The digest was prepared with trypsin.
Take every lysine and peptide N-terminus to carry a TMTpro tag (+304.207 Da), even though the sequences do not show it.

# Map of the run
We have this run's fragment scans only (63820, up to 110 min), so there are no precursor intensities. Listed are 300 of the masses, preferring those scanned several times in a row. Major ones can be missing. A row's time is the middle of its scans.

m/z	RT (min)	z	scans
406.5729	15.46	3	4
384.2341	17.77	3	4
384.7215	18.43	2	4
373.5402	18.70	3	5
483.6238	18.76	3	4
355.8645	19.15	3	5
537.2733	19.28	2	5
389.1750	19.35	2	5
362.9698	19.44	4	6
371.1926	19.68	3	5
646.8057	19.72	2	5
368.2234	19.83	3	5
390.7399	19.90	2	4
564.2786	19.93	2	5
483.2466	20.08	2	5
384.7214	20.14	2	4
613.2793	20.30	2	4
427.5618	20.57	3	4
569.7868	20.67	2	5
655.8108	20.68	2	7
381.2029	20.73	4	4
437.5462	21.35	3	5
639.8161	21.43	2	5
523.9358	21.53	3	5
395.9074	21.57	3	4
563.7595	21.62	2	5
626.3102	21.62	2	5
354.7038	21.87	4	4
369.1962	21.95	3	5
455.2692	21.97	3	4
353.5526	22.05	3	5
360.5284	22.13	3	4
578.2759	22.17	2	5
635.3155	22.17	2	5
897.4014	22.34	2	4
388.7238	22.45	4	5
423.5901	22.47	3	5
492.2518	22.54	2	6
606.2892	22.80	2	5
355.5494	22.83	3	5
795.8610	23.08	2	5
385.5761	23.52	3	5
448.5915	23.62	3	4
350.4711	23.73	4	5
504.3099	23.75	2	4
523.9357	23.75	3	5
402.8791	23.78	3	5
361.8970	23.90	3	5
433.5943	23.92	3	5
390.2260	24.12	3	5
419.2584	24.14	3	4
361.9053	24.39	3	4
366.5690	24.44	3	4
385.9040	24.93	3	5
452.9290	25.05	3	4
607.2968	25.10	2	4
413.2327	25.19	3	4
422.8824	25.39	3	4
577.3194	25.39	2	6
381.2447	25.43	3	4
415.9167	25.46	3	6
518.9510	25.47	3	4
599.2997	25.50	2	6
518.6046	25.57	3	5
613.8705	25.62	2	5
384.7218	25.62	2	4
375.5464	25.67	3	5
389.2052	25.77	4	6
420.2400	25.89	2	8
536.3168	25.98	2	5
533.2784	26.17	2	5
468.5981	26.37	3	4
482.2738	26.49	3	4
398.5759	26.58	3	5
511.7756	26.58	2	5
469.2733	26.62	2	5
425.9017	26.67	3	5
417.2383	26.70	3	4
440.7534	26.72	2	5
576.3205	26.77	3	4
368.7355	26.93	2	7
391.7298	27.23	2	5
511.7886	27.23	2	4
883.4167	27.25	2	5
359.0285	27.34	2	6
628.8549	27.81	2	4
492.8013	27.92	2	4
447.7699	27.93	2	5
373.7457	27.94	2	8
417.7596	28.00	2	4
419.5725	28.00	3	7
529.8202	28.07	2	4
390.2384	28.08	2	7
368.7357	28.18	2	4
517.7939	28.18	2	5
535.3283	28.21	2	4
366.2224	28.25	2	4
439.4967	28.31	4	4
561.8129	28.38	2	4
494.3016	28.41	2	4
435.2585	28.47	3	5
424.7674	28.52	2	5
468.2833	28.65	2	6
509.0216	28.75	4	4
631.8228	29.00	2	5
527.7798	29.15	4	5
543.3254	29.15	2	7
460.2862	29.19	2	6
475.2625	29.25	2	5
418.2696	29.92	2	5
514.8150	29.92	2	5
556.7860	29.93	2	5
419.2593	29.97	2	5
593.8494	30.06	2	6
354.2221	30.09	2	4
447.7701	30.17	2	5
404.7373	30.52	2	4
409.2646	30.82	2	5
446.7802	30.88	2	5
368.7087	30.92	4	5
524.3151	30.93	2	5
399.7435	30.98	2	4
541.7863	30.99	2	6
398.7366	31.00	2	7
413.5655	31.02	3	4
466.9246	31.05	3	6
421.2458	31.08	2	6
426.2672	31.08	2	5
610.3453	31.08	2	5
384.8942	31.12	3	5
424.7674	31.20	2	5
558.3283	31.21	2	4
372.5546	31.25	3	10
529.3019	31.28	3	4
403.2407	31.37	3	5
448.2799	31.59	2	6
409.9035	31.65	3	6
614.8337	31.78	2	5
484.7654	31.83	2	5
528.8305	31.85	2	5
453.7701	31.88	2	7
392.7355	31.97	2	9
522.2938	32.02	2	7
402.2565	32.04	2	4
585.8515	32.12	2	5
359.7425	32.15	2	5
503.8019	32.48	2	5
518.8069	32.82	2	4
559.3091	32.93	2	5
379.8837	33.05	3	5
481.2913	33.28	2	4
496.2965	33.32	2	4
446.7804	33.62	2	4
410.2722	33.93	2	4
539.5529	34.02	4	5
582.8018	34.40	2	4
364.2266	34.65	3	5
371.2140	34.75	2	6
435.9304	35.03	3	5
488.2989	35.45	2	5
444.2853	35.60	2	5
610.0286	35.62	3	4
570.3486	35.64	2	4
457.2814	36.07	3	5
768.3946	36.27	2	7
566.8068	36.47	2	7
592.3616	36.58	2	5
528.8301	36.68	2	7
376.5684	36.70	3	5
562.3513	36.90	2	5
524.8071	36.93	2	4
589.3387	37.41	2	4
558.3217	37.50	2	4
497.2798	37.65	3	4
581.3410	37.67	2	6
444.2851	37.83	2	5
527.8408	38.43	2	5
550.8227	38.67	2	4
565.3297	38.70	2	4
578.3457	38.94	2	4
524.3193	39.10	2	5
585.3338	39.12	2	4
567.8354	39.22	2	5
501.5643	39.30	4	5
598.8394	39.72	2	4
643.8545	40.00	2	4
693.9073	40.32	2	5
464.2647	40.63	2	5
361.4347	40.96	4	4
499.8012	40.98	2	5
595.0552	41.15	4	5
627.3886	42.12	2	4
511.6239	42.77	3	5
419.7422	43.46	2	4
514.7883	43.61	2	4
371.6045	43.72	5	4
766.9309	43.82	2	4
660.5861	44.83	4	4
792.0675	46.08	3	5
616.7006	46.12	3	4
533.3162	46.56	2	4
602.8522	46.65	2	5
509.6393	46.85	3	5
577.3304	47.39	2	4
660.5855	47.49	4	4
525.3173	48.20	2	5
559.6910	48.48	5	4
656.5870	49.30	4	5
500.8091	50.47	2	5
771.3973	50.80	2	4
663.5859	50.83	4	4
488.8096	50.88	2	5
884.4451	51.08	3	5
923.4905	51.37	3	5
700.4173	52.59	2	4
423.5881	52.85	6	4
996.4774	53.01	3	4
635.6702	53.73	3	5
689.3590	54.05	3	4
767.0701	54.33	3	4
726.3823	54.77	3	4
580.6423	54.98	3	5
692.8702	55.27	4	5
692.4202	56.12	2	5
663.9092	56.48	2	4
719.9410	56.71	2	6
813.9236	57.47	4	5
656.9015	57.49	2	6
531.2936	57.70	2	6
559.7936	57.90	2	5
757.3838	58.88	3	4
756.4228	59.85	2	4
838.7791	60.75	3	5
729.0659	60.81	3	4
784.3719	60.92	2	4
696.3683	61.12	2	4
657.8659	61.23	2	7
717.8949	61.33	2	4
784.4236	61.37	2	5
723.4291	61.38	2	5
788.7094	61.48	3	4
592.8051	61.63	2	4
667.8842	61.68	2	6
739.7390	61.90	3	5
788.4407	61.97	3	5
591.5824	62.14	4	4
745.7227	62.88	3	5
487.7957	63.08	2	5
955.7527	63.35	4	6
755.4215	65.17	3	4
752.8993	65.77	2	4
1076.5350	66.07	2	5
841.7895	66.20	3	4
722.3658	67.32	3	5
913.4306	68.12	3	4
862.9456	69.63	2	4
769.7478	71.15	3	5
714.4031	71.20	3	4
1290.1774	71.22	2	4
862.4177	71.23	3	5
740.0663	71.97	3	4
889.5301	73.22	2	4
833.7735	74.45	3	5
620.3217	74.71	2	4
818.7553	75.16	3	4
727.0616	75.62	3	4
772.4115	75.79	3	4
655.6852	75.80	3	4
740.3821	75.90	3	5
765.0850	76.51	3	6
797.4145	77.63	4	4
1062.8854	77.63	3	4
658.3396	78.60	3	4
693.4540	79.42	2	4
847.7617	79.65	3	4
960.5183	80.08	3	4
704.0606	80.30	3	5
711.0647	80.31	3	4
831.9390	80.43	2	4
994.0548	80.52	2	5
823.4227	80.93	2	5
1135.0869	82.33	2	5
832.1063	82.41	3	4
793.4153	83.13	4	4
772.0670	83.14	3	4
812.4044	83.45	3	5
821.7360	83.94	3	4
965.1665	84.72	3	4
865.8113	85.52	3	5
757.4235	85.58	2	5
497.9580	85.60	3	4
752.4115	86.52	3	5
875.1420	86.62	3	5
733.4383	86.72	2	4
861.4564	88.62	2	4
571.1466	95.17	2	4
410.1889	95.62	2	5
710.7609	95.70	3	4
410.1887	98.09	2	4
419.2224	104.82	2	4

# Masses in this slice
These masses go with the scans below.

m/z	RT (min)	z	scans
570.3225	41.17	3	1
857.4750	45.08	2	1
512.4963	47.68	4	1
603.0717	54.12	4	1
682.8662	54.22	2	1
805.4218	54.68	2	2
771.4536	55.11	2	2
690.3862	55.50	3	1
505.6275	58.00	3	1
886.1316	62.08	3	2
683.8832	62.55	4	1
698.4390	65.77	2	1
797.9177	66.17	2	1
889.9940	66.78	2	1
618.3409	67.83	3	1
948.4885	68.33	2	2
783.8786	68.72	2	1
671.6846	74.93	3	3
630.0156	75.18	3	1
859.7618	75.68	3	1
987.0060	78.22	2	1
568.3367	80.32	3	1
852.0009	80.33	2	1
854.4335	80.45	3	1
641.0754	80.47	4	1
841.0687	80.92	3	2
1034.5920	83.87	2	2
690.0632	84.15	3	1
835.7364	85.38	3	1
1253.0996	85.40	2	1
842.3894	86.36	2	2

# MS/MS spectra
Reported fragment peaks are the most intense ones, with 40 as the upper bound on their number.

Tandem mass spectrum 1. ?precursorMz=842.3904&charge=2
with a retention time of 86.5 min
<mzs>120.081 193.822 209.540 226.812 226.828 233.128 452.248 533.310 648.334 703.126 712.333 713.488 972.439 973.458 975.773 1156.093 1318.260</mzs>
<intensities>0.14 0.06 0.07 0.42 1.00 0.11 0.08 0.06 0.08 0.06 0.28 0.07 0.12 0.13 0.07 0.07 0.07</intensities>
Peptide call: M[Oxidation]MEPYFAVDNF
How sure: highly likely
Alternative assignments: MM[Oxidation]EPYFAVDNF (less likely)
The fragments leave the site open.
Explained peaks, taking the likeliest candidate:
imm F: 120.081
b1: 452.248
b3-CH4SO: 648.334
b3: 712.333
b5: 972.439

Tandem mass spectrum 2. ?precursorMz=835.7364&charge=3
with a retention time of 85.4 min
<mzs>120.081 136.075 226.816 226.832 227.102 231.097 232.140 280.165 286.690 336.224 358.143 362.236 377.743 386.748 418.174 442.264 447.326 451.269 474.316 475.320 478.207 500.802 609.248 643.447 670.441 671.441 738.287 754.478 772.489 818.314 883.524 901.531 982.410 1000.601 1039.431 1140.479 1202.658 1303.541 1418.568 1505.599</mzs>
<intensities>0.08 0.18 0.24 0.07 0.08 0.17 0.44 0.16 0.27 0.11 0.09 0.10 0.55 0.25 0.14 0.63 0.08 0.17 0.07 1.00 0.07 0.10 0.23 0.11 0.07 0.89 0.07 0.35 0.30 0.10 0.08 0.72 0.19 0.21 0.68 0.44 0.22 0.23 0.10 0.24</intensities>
Peptide call: GLPVTEVSDYTGFPEMMDGR
How sure: almost certain
Explained peaks:
imm F: 120.081
imm Y: 136.075
internal PE: 227.102
y4-NH3 2+: 231.097
y2: 232.140
internal PEM: 358.143
b1: 362.236
y7 2+: 418.174
a2: 447.326
b2: 475.320
y4: 478.207
y5: 609.248
a4: 643.447
b4: 671.441
y6: 738.287
b5-H2O: 754.478
b5: 772.489
y7-NH3: 818.314
b6-H2O: 883.524
b6: 901.531
y8: 982.410
b7: 1000.601
y9: 1039.431
y10: 1140.479
b9: 1202.658
y11: 1303.541
y12: 1418.568
y13: 1505.599

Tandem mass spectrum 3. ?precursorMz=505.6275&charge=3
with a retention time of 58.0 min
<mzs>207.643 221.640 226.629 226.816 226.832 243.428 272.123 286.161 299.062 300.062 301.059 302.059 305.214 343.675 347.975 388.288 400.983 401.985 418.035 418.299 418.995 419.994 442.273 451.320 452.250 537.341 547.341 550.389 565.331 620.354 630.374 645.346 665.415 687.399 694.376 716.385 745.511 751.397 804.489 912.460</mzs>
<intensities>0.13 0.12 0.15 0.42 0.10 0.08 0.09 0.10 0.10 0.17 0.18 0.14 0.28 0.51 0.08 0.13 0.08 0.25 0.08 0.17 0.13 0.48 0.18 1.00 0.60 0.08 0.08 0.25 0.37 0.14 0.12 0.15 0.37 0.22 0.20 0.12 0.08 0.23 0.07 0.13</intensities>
Peptide call: M[Oxidation]LEGVDVK
How sure: almost certain
Explained peaks:
internal GVD: 272.123
cleaved tag: 305.214
y1: 451.320
b1: 452.250
a2: 537.341
y2: 550.389
b2: 565.331
b3-CH4SO: 630.374
y3: 665.415
b4-CH4SO: 687.399
b3: 694.376
b4: 751.397

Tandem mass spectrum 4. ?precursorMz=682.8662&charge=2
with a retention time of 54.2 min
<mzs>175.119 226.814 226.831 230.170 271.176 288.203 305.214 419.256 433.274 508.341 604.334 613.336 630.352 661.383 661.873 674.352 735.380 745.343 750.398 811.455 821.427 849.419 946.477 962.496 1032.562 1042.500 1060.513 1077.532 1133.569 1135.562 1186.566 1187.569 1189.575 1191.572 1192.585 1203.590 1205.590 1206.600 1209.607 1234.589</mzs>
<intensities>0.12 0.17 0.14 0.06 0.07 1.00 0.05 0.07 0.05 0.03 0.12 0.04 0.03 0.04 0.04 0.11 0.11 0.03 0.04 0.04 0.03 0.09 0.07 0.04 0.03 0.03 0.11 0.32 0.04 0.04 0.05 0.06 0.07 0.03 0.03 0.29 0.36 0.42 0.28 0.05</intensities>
Peptide call: NGQMNLDLR
How sure: almost certain
Explained peaks:
y1: 175.119
y2-NH3: 271.176
y2: 288.203
cleaved tag: 305.214
b1: 419.256
b3: 604.334
y5: 630.352
parent-NH3 2+: 674.352
b4: 735.380
a5: 821.427
b5: 849.419
y8: 946.477
b6: 962.496
b7-NH3: 1060.513
b7: 1077.532

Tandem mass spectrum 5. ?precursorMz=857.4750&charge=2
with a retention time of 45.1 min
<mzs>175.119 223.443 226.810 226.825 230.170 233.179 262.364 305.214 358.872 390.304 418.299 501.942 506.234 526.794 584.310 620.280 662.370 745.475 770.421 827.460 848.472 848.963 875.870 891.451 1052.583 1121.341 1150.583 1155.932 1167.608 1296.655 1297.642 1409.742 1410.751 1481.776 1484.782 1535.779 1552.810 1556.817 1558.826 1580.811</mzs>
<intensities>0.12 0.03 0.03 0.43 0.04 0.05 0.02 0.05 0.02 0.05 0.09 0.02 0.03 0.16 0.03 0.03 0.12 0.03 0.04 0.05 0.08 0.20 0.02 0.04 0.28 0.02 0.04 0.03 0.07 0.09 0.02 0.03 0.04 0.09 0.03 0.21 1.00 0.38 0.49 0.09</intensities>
Peptide call: IEDKNAMER
How sure: almost certain
Explained peaks:
y1: 175.119
cleaved tag: 305.214
a1: 390.304
b1: 418.299
y4: 506.234
y6 2+: 526.794
y7 2+: 584.310
y5: 620.280
b3: 662.370
b8 2+: 770.421
parent-H2O 2+: 848.472
parent-NH3 2+: 848.963
y6: 1052.583
y7-NH3: 1150.583
y7: 1167.608
y8: 1296.655

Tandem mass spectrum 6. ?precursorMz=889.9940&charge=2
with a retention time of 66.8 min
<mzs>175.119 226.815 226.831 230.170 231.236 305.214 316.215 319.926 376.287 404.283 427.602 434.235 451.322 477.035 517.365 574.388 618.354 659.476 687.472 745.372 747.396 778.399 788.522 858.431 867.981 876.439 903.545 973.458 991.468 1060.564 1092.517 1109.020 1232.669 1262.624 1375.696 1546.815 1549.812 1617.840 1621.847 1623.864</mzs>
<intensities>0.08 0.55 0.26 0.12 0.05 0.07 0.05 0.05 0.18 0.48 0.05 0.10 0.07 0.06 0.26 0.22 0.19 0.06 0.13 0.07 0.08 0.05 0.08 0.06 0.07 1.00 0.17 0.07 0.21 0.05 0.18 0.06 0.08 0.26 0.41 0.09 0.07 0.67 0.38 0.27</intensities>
Peptide call: VIGITN[Deamidated]EEAISTAR
How sure: almost certain
Explained peaks:
y1: 175.119
cleaved tag: 305.214
a1: 376.287
b1: 404.283
y4: 434.235
b2: 517.365
b3: 574.388
y6: 618.354
a4: 659.476
b4: 687.472
y7: 747.396
b5: 788.522
y8-H2O: 858.431
y8: 876.439
b6: 903.545
y9-H2O: 973.458
y9: 991.468
y10: 1092.517
b9: 1232.669
y12: 1262.624
y13: 1375.696

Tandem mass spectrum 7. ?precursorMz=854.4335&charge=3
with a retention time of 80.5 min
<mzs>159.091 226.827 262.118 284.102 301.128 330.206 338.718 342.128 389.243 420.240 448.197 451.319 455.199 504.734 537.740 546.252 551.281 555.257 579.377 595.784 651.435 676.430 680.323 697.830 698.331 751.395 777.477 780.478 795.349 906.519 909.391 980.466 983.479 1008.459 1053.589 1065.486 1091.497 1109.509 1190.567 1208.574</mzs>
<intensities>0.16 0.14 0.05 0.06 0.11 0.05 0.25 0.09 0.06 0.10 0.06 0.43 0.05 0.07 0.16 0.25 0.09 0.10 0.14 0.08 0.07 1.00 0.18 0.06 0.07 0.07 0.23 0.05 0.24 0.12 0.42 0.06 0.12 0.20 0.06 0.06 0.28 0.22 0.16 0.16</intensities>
Peptide call: DMEDNVTVWNFETPQK
How sure: almost certain
Explained peaks:
imm W: 159.091
internal NF: 262.118
internal WN: 301.128
y3-NH3 2+: 330.206
y3 2+: 338.718
y4 2+: 389.243
b1: 420.240
internal WNF: 448.197
y1: 451.319
b2: 551.281
y2: 579.377
y3: 676.430
b3: 680.323
y4: 777.477
b4: 795.349
y5: 906.519
b5: 909.391
a6: 980.466
b6: 1008.459
y6: 1053.589
b7-H2O: 1091.497
b7: 1109.509
b8-H2O: 1190.567
b8: 1208.574
Further peaks fit a co-eluting peptide: FSPDMTPEDPIVM[Oxidation]ESIK/3 at m/z 854.11, with y3 651.435, b4 751.395, y4 780.478, b6 983.479

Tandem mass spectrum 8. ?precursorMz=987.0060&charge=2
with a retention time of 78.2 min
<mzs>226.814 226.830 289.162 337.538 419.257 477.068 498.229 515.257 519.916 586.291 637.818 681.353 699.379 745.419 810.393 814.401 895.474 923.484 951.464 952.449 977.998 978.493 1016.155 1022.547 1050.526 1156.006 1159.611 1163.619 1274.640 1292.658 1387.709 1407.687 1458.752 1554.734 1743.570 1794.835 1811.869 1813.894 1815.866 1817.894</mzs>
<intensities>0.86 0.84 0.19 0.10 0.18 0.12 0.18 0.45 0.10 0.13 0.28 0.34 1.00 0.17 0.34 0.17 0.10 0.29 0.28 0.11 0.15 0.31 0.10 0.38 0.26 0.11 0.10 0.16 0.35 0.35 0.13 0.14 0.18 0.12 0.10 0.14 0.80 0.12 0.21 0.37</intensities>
Peptide call: NFDEIVHDLAPENR
How sure: almost certain
Explained peaks:
y2: 289.162
b1: 419.257
y4-NH3: 498.229
y4: 515.257
y5: 586.291
b8 2+: 637.818
b3: 681.353
y6: 699.379
b4: 810.393
y7: 814.401
b5: 923.484
y8: 951.464
parent-H2O 2+: 977.998
parent-NH3 2+: 978.493
b6: 1022.547
y9: 1050.526
b7: 1159.611
y10: 1163.619
b8: 1274.640
y11: 1292.658
b9: 1387.709
y12: 1407.687
b10: 1458.752
y13: 1554.734

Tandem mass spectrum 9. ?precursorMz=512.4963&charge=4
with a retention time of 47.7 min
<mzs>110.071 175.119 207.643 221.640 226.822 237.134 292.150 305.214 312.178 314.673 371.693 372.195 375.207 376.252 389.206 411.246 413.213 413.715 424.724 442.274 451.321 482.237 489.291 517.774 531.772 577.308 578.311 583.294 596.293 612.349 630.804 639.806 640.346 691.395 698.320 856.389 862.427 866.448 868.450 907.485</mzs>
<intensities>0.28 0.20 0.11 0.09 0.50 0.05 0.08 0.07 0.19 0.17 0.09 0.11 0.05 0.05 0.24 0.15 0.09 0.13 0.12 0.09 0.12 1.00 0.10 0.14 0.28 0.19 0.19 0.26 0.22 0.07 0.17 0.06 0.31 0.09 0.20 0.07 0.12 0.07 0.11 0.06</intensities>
Peptide call: FGMHADVESADGDVHR
How sure: almost certain
Explained peaks:
imm H: 110.071
y1: 175.119
internal VH: 237.134
y5 2+: 292.150
cleaved tag: 305.214
y2: 312.178
b4 2+: 389.206
y3: 411.246
b5 2+: 424.724
b6 2+: 482.237
b7 2+: 531.772
y5: 583.294
b8 2+: 596.293
a3: 612.349
b9-H2O 2+: 630.804
b9 2+: 639.806
b3: 640.346
y6: 698.320
y8: 856.389

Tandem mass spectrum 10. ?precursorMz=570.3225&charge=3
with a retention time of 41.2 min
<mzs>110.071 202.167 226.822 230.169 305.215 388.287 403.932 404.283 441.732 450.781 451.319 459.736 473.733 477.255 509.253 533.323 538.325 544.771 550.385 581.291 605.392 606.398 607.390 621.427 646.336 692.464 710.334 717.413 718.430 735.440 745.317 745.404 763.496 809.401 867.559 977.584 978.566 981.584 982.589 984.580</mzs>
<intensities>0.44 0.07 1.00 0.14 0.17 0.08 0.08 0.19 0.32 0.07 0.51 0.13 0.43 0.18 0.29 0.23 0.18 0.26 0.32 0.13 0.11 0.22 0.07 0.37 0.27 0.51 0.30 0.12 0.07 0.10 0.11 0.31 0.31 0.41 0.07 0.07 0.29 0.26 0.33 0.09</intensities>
Peptide call: M[Oxidation]EEVHAAAVK
How sure: almost certain
Explained peaks:
imm H: 110.071
cleaved tag: 305.215
y6 2+: 450.781
y1: 451.319
b5 2+: 473.733
b6 2+: 509.253
b7 2+: 544.771
y2: 550.385
b2: 581.291
y3: 621.427
b3-CH4SO: 646.336
y4: 692.464
b3: 710.334
b4-CH4SO: 745.404
y5: 763.496
b4: 809.401
y7-NH3: 982.589

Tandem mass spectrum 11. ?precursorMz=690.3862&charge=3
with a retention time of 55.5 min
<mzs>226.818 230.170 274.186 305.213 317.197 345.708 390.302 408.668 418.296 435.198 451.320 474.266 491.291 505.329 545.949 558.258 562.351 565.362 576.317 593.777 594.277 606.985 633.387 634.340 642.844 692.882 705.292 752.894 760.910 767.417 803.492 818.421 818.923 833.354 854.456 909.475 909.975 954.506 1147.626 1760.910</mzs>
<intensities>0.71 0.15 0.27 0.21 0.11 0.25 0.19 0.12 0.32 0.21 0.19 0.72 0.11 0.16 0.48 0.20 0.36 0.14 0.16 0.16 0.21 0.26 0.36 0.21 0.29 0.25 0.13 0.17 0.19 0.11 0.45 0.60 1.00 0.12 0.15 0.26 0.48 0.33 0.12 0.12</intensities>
Peptide call: ISGQIDRIDSDGGK
How sure: almost certain
Explained peaks:
cleaved tag: 305.213
a1: 390.302
b1: 418.296
y1: 451.320
b2: 505.329
b3: 562.351
y3: 565.362
y8 2+: 576.317
b11 2+: 752.894
y5: 767.417
b5: 803.492

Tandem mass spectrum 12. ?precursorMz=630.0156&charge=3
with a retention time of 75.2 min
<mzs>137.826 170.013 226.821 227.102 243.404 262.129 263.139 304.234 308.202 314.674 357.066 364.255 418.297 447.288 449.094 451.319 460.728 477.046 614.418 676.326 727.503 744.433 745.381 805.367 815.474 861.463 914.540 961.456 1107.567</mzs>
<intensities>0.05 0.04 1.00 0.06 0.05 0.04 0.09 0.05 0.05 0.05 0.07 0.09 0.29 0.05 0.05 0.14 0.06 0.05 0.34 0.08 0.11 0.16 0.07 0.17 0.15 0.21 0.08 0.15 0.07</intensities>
Peptide call: IPVIAEGVESEDVAR
How sure: highly likely
Explained peaks:
b1: 418.297
b3: 614.418
y6: 676.326
b4: 727.503
y7: 805.367
y9: 961.456

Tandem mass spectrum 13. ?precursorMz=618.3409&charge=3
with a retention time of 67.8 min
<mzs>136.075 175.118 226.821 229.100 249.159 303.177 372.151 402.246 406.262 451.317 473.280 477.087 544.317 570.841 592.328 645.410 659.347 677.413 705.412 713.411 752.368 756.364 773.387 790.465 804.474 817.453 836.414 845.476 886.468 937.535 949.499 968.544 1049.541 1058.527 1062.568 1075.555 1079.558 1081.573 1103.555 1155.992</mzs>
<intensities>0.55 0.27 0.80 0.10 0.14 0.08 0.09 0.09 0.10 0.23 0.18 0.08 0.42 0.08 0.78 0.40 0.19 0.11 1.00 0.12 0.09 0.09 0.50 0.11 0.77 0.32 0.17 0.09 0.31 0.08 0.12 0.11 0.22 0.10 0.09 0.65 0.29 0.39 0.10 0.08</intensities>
Peptide call: TGELVYLNDAAVQR
How sure: almost certain
Explained peaks:
imm Y: 136.075
y1: 175.118
y2: 303.177
internal NDAA: 372.151
y3: 402.246
b1: 406.262
y4: 473.280
y5: 544.317
b3: 592.328
y6: 659.347
a4: 677.413
b4: 705.412
y7-NH3: 756.364
y7: 773.387
b5: 804.474
y8: 886.468
y9: 1049.541

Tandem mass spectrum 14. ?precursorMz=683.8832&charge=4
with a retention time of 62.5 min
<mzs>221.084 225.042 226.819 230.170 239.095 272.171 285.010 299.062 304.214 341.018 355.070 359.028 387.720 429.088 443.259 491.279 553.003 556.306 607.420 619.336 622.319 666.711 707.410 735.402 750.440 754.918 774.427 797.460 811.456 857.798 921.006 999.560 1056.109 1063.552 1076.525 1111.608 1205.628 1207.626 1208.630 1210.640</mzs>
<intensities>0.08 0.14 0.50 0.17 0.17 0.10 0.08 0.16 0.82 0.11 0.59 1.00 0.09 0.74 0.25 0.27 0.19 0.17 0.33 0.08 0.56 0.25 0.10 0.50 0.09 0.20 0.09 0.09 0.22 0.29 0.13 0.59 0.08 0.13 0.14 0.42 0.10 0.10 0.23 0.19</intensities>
Peptide call: GEMIPEDKIPEYDKR
How sure: almost certain
Explained peaks:
y2 2+: 304.214
y4 2+: 443.259
b2: 491.279
y8 3+: 553.003
y6 2+: 556.306
y2: 607.420
b3: 622.319
y11 3+: 666.711
a4: 707.410
b4: 735.402
b8 2+: 754.918
internal PEDK: 774.427
b9 2+: 811.456
y11 2+: 999.560
y12 2+: 1056.109
b13 2+: 1063.552
b7: 1076.525
y6: 1111.608

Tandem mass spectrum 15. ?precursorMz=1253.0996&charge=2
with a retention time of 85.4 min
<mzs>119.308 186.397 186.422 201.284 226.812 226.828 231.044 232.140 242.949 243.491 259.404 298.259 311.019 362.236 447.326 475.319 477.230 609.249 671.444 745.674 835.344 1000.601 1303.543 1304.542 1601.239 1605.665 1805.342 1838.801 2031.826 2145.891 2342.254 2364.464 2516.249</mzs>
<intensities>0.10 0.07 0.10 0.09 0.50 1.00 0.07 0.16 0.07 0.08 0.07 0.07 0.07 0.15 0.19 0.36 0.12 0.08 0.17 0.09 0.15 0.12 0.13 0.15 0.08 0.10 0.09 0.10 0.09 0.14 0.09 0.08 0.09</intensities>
Same neutral mass as scan 2, at another charge and at about the same time. Recurring here: that scan's b1, b2, b4, b7, y2, y5 and y11.
Peptide call: GLPVTEVSDYTGFPEMMDGR
How sure: highly likely
Explained peaks:
y2: 232.140
b1: 362.236
a2: 447.326
b2: 475.319
y5: 609.249
b4: 671.444
y7: 835.344
b7: 1000.601
y11: 1303.543
y11 iso1: 1304.542

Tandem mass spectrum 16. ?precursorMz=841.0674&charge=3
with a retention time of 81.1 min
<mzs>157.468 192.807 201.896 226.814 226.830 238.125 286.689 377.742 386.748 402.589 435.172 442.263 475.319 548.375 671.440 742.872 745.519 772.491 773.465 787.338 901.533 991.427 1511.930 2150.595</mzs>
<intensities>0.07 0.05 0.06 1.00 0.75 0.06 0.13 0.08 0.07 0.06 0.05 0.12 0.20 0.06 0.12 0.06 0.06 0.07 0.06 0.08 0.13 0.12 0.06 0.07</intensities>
Peptide call: GLPVTEVSDYTGFPEMM[Oxidation]DGR
How sure: less likely
Alternative assignments: GLPVTEVSDYTGFPEM[Oxidation]MDGR (less likely)
The fragments leave the site open.
Explained peaks, taking the likeliest candidate:
b2: 475.319
b4: 671.440
b5: 772.491
y7-CH4SO: 787.338
b6: 901.533
y9-CH4SO: 991.427

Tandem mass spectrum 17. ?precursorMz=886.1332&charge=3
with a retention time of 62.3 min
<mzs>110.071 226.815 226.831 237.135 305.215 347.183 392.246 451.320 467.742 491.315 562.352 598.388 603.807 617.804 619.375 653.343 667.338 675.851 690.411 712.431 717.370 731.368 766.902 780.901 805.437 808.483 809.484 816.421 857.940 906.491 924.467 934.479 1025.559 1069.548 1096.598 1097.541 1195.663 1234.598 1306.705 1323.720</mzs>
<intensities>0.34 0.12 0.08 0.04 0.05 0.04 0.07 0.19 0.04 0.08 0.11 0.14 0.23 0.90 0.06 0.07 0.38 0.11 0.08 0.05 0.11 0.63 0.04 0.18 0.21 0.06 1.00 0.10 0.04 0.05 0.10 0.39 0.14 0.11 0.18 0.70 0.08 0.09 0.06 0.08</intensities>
Peptide call: SVAGADEYHVQVATDPNFK
How sure: almost certain
Explained peaks:
imm H: 110.071
internal HV: 237.135
cleaved tag: 305.215
b1: 392.246
y1: 451.320
b2: 491.315
b3: 562.352
y2: 598.388
b9 2+: 617.804
b4: 619.375
b10 2+: 667.338
b5: 690.411
y3: 712.431
b11 2+: 731.368
b12 2+: 780.901
b6: 805.437
y4: 809.484
b13 2+: 816.421
b14-H2O 2+: 857.940
y5-H2O: 906.491
b7: 934.479
y6: 1025.559
a8: 1069.548
y7: 1096.598
b8: 1097.541
y8: 1195.663
b9: 1234.598
y9-NH3: 1306.705
y9: 1323.720

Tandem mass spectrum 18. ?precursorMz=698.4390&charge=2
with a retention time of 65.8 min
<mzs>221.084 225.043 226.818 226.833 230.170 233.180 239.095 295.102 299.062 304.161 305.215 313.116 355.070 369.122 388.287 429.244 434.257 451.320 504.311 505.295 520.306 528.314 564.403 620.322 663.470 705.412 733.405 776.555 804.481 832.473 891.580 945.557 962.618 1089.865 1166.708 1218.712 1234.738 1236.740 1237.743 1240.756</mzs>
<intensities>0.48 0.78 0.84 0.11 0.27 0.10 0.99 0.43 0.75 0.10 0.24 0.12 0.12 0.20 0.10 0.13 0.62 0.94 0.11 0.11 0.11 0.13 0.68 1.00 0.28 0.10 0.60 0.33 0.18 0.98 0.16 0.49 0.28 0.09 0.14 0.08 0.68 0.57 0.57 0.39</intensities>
Peptide call: EADLVLK
How sure: almost certain
Explained peaks:
cleaved tag: 305.215
b1: 434.257
y1: 451.320
b2: 505.295
y2: 564.403
b3: 620.322
y3: 663.470
a4: 705.412
b4: 733.405
y4: 776.555
a5: 804.481
b5: 832.473
y5: 891.580
b6: 945.557
y6: 962.618

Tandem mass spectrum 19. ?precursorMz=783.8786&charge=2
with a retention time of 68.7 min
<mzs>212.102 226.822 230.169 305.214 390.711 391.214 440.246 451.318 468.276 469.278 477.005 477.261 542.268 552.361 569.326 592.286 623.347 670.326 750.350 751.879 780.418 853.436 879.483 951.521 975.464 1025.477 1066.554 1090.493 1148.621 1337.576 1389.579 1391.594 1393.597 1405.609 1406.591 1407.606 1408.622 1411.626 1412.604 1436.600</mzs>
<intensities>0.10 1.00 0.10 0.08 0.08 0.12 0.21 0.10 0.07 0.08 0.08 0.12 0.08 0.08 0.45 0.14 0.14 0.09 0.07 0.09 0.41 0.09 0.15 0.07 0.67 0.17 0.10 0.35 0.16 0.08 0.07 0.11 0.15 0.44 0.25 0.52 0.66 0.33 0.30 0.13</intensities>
Peptide call: GDDSAFGAYFGR
How sure: highly likely
Explained peaks:
cleaved tag: 305.214
b2: 477.261
y4: 542.268
b3: 592.286
y6: 670.326
b5: 750.350
y9: 975.464
b8: 1025.477
y10: 1090.493

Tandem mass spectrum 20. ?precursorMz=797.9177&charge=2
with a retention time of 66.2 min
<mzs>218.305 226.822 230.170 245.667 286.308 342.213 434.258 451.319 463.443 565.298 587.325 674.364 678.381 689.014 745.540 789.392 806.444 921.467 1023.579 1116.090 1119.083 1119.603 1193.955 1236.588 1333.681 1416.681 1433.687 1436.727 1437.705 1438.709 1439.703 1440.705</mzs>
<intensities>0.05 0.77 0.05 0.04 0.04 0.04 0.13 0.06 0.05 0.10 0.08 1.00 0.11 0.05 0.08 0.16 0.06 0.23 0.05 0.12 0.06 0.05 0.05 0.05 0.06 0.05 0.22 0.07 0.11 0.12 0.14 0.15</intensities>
Peptide call: EMLQN[Deamidated]SPMALR
How sure: almost certain
Explained peaks:
y3-NH3: 342.213
b1: 434.258
b2: 565.298
y5: 587.325
y6: 674.364
b3: 678.381
y7: 789.392
b4: 806.444
b5: 921.467
b8: 1236.588

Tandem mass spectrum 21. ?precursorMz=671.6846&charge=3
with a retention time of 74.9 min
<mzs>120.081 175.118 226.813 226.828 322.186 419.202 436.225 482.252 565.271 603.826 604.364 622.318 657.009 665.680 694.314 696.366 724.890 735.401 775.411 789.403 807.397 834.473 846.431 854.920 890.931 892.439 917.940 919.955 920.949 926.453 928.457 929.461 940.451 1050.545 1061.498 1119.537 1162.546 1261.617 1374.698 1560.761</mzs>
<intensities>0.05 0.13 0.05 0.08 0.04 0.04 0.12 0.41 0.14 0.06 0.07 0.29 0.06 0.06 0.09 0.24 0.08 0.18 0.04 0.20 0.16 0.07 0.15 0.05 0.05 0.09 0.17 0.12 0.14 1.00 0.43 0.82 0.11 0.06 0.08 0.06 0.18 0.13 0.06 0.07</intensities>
Peptide call: MGEIVTDRLEENFR
How sure: almost certain
Explained peaks:
imm F: 120.081
y1: 175.118
y2: 322.186
y3-NH3: 419.202
y3: 436.225
y7 2+: 482.252
y4: 565.271
b8 2+: 603.826
b3: 622.318
parent-H2O 3+: 665.680
y5: 694.314
y11 2+: 696.366
b10 2+: 724.890
b4: 735.401
b11 2+: 789.403
y6: 807.397
b5: 834.473
b12 2+: 846.431
b7: 1050.545
y8-NH3: 1061.498
y9-NH3: 1162.546
y10-NH3: 1261.617
y11-NH3: 1374.698

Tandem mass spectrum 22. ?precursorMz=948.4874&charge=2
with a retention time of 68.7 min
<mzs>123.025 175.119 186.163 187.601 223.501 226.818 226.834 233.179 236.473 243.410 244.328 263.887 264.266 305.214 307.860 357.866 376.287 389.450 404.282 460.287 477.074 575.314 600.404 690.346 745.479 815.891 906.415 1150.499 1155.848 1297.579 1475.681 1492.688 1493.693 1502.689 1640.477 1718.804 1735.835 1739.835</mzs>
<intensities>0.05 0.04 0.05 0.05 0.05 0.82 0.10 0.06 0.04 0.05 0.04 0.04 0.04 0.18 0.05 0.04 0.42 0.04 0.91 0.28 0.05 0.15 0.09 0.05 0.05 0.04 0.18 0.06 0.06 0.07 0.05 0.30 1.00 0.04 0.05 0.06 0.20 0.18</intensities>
Peptide call: VPVFAGDSEDDITAR
How sure: almost certain
Explained peaks:
y1: 175.119
cleaved tag: 305.214
a1: 376.287
b1: 404.282
y4: 460.287
y5: 575.314
b3: 600.404
y6: 690.346
y8: 906.415
y14: 1492.688

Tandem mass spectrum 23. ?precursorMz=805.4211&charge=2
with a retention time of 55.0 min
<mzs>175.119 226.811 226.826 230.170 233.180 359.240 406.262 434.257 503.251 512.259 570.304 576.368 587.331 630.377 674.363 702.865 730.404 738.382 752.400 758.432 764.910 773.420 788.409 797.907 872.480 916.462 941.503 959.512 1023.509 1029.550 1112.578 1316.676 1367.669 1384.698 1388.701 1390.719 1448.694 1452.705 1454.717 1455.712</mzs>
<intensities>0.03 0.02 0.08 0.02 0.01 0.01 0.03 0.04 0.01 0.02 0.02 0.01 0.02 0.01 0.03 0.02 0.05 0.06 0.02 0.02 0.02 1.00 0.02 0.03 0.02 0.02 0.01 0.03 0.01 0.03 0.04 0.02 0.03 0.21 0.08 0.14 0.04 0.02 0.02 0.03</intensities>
Against scan 20, the neutral mass is about 15.01 Da heavier. The peaks in common include scan 20's b1, y5 and y6.
Peptide call: EM[Oxidation]LQNSPMALR
How sure: highly likely
Explained peaks:
y1: 175.119
y3: 359.240
a1: 406.262
b1: 434.257
y5-NH3: 570.304
y5: 587.331
b3-CH4SO: 630.377
y6: 674.363
b4-CH4SO: 758.432
parent-CH4SO 2+: 773.420
y7: 788.409
b5-CH4SO: 872.480
y8: 916.462
b6-CH4SO: 959.512
b6: 1023.509
y9: 1029.550

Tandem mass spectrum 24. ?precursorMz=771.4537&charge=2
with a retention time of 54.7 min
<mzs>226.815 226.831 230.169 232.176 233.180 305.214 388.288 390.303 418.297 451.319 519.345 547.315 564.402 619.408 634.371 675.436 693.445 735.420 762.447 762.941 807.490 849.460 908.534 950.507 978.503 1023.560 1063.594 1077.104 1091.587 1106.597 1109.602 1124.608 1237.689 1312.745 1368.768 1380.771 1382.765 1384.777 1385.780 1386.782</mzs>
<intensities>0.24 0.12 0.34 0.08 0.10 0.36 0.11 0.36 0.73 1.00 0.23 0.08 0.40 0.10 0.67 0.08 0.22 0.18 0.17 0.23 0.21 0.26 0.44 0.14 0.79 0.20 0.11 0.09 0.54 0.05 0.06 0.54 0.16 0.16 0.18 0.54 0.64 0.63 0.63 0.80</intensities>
Peptide call: ITDTNEIK
How sure: almost certain
Explained peaks:
cleaved tag: 305.214
a1: 390.303
b1: 418.297
y1: 451.319
b2: 519.345
y2: 564.402
b3: 634.371
y3-H2O: 675.436
y3: 693.445
b4: 735.420
parent-H2O 2+: 762.447
parent-NH3 2+: 762.941
y4: 807.490
b5: 849.460
y5: 908.534
a6: 950.507
b6: 978.503
y6: 1023.560
a7: 1063.594
b7: 1091.587
y7-H2O: 1106.597
y7: 1124.608

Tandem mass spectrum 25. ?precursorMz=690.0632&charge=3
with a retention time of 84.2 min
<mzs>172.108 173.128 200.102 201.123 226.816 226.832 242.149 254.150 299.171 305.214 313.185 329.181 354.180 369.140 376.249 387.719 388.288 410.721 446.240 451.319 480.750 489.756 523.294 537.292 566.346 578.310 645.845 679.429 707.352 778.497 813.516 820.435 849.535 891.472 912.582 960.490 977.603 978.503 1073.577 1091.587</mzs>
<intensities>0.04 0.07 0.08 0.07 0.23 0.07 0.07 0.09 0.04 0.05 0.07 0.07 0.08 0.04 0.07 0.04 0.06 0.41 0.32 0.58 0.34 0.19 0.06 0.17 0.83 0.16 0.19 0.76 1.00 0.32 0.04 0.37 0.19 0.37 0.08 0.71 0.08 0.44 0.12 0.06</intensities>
Peptide call: ASDELASIQAVIDK
How sure: almost certain
Explained peaks:
internal QA-CO: 172.108
internal SI-CO: 173.128
internal QA: 200.102
internal SI: 201.123
internal IQ: 242.149
internal QAV: 299.171
cleaved tag: 305.214
internal IQA: 313.185
internal SIQ: 329.181
b1: 376.249
y1: 451.319
y2: 566.346
b3: 578.310
y3: 679.429
b4: 707.352
y4: 778.497
b5: 820.435
y5: 849.535
b6: 891.472
b7-H2O: 960.490
b7: 978.503
b8-H2O: 1073.577
b8: 1091.587

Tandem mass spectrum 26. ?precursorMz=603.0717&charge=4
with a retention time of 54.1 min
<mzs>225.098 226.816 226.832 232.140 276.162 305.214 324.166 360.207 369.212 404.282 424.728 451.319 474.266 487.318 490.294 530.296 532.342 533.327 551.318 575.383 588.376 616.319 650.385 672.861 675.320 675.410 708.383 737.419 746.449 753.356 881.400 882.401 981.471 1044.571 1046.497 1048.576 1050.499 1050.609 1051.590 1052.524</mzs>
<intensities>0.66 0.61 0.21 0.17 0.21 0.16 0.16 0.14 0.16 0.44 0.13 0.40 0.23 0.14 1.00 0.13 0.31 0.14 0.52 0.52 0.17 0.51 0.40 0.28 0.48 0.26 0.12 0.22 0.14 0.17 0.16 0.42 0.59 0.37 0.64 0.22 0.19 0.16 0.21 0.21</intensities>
Peptide call: VM[Oxidation]VSEQALGDANQASHK
How sure: almost certain
Explained peaks:
cleaved tag: 305.214
b1: 404.282
y1: 451.319
b2-CH4SO: 487.318
y7 2+: 530.296
b2: 551.318
y2: 588.376
y9 2+: 616.319
b3: 650.385
y10 2+: 672.861
y3: 675.410
y11 2+: 708.383
b4: 737.419
y4: 746.449

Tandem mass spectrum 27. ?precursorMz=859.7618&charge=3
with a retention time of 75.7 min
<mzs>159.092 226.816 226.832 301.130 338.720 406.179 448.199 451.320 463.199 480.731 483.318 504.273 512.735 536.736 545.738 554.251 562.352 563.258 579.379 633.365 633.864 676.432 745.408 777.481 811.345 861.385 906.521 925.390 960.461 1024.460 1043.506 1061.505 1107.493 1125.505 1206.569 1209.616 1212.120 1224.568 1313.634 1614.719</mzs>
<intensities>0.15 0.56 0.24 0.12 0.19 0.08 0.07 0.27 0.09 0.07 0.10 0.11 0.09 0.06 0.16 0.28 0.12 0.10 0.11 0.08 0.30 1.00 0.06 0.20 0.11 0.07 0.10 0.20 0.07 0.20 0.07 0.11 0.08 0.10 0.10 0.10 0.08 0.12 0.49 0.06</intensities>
Relative to scan 7, this peptide measures about 15.98 Da heavier. The peaks in common include that scan's y1, y2, y3, y3 2+, y4 and y5. Shifted by that mass: scan 7's b4 to 811.345, b5 to 925.390, b6 to 1024.460, b7 to 1125.505, b8 to 1224.568.
Peptide call: DM[Oxidation]EDNVTVWNFETPQK
How sure: almost certain
Explained peaks:
imm W: 159.092
internal WN: 301.130
y3 2+: 338.720
internal WNF: 448.199
y1: 451.320
y2-NH3: 562.352
y2: 579.379
y3: 676.432
y4: 777.481
b4: 811.345
y5: 906.521
b5: 925.390
b6-CH4SO: 960.461
b6: 1024.460
b7-CH4SO: 1061.505
b7-H2O: 1107.493
b7: 1125.505
b8-H2O: 1206.569
b8: 1224.568

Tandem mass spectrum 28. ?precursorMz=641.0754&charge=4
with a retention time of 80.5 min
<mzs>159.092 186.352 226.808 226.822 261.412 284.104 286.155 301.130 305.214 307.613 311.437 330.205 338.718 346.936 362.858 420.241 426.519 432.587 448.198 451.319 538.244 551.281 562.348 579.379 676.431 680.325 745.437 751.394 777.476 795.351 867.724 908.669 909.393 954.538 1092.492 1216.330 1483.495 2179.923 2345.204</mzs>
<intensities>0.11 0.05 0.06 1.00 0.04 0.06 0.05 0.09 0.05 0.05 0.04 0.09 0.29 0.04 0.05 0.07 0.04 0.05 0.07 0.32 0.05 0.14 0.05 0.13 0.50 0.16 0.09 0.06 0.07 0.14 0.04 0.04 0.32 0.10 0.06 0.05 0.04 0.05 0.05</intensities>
Same neutral mass as scan 7, at another charge and at about the same time. Shared peaks include that scan's b3, b4, b5, y1, y2, y3, y3 2+ and y4.
Peptide call: DMEDNVTVWNFETPQK
How sure: almost certain
Explained peaks:
imm W: 159.092
internal VW: 286.155
internal WN: 301.130
cleaved tag: 305.214
y3-NH3 2+: 330.205
y3 2+: 338.718
b1: 420.241
internal WNF: 448.198
y1: 451.319
b2: 551.281
y2-NH3: 562.348
y2: 579.379
y3: 676.431
b3: 680.325
y4: 777.476
b4: 795.351
b5: 909.393
b7-NH3: 1092.492

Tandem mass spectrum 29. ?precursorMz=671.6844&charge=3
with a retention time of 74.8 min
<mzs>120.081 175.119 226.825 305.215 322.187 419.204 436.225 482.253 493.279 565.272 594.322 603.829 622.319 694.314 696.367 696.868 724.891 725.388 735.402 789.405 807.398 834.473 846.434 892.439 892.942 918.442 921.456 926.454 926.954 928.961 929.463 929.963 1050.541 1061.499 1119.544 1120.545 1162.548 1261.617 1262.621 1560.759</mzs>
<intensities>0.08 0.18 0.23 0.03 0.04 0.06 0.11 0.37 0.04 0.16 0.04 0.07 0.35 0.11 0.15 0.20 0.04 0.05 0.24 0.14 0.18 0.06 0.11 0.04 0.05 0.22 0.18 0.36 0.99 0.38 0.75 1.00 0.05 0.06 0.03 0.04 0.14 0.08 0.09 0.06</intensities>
Same precursor as scan 21 and at about the same time. Recurring here: scan 21's y1, y2, y3, y4, y5, y6, y7 2+ and y11 2+.
Peptide call: MGEIVTDRLEENFR
How sure: almost certain
Explained peaks:
imm F: 120.081
y1: 175.119
cleaved tag: 305.215
y2: 322.187
y3-NH3: 419.204
y3: 436.225
y7 2+: 482.253
b2: 493.279
y4: 565.272
a3: 594.322
b8 2+: 603.829
b3: 622.319
y5: 694.314
y11 2+: 696.367
y11 2+ iso1: 696.868
b10 2+: 724.891
b10 2+ iso1: 725.388
b4: 735.402
b11 2+: 789.405
y6: 807.398
b5: 834.473
b12 2+: 846.434
b7: 1050.541
y8-NH3: 1061.499
y9-NH3: 1162.548
y10-NH3: 1261.617
y10-NH3 iso1: 1262.621

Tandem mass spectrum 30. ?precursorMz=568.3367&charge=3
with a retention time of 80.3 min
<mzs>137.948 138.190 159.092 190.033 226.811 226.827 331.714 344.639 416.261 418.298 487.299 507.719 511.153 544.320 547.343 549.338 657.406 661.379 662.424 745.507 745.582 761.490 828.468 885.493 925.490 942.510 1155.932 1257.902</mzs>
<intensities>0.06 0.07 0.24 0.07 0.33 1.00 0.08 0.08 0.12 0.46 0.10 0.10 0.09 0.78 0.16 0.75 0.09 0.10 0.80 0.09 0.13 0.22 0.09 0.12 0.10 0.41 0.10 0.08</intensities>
Peptide call: IMLVGGGNIGAGLAR
How sure: almost certain
Explained peaks:
y4: 416.261
b1: 418.298
y5: 487.299
y6: 544.320
b2: 549.338
y7: 657.406
b3: 662.424
b4: 761.490
y9: 828.468
y10: 885.493
y11-NH3: 925.490
y11: 942.510

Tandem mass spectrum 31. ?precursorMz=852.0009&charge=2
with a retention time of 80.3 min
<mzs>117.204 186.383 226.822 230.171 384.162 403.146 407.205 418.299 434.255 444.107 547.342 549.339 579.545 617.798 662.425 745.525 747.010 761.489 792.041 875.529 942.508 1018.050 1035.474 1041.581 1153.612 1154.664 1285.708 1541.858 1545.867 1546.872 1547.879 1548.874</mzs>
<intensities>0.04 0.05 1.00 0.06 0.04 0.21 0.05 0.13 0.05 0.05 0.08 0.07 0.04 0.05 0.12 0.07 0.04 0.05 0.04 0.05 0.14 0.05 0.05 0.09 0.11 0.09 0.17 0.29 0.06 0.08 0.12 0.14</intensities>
The same neutral mass as scan 30, at another charge and at about the same time. The peaks in common include scan 30's b1, b2, b3, b4 and y11.
Peptide call: IMLVGGGNIGAGLAR
How sure: highly likely
Explained peaks:
b1: 418.299
b2: 549.339
b3: 662.425
b4: 761.489
b6: 875.529
y11: 942.508
y12: 1041.581
y13: 1154.664
y14: 1285.708

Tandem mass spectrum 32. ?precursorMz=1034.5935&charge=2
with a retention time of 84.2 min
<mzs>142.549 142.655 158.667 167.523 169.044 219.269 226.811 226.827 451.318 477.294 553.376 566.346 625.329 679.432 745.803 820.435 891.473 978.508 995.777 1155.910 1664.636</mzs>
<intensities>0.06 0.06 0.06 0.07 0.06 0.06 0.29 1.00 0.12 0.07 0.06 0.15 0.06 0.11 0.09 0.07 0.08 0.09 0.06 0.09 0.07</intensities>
Same neutral mass as scan 25, at another charge and at about the same time. Shared peaks include that scan's b5, b6, b7, y1, y2 and y3.
Peptide call: ASDELASIQAVIDK
How sure: highly likely
Explained peaks:
y1: 451.318
y2: 566.346
y3: 679.432
b5: 820.435
b6: 891.473
b7: 978.508

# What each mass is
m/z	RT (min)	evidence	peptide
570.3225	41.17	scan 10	M[Oxidation]EEVHAAAVK
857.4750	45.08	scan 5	IEDKNAMER
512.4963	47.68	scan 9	FGMHADVESADGDVHR
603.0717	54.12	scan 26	VM[Oxidation]VSEQALGDANQASHK
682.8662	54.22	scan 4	NGQMNLDLR
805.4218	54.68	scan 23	EM[Oxidation]LQNSPMALR
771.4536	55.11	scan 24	ITDTNEIK
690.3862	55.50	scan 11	ISGQIDRIDSDGGK
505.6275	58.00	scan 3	M[Oxidation]LEGVDVK
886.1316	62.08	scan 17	SVAGADEYHVQVATDPNFK
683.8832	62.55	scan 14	GEMIPEDKIPEYDKR
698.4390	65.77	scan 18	EADLVLK
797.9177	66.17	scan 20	EMLQN[Deamidated]SPMALR
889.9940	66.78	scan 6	VIGITN[Deamidated]EEAISTAR
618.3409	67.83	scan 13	TGELVYLNDAAVQR
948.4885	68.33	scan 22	VPVFAGDSEDDITAR
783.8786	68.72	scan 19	GDDSAFGAYFGR
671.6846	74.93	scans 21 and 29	MGEIVTDRLEENFR
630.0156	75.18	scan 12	IPVIAEGVESEDVAR
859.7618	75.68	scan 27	DM[Oxidation]EDNVTVWNFETPQK
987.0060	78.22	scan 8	NFDEIVHDLAPENR
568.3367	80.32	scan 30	IMLVGGGNIGAGLAR
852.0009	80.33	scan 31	IMLVGGGNIGAGLAR
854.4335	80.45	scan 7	DMEDNVTVWNFETPQK
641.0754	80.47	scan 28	DMEDNVTVWNFETPQK
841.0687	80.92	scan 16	GLPVTEVSDYTGFPEMM[Oxidation]DGR (only a guess)
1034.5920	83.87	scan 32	ASDELASIQAVIDK
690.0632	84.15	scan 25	ASDELASIQAVIDK
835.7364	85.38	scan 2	GLPVTEVSDYTGFPEMMDGR
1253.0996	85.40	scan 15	GLPVTEVSDYTGFPEMMDGR
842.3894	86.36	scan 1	M[Oxidation]MEPYFAVDNF (site uncertain)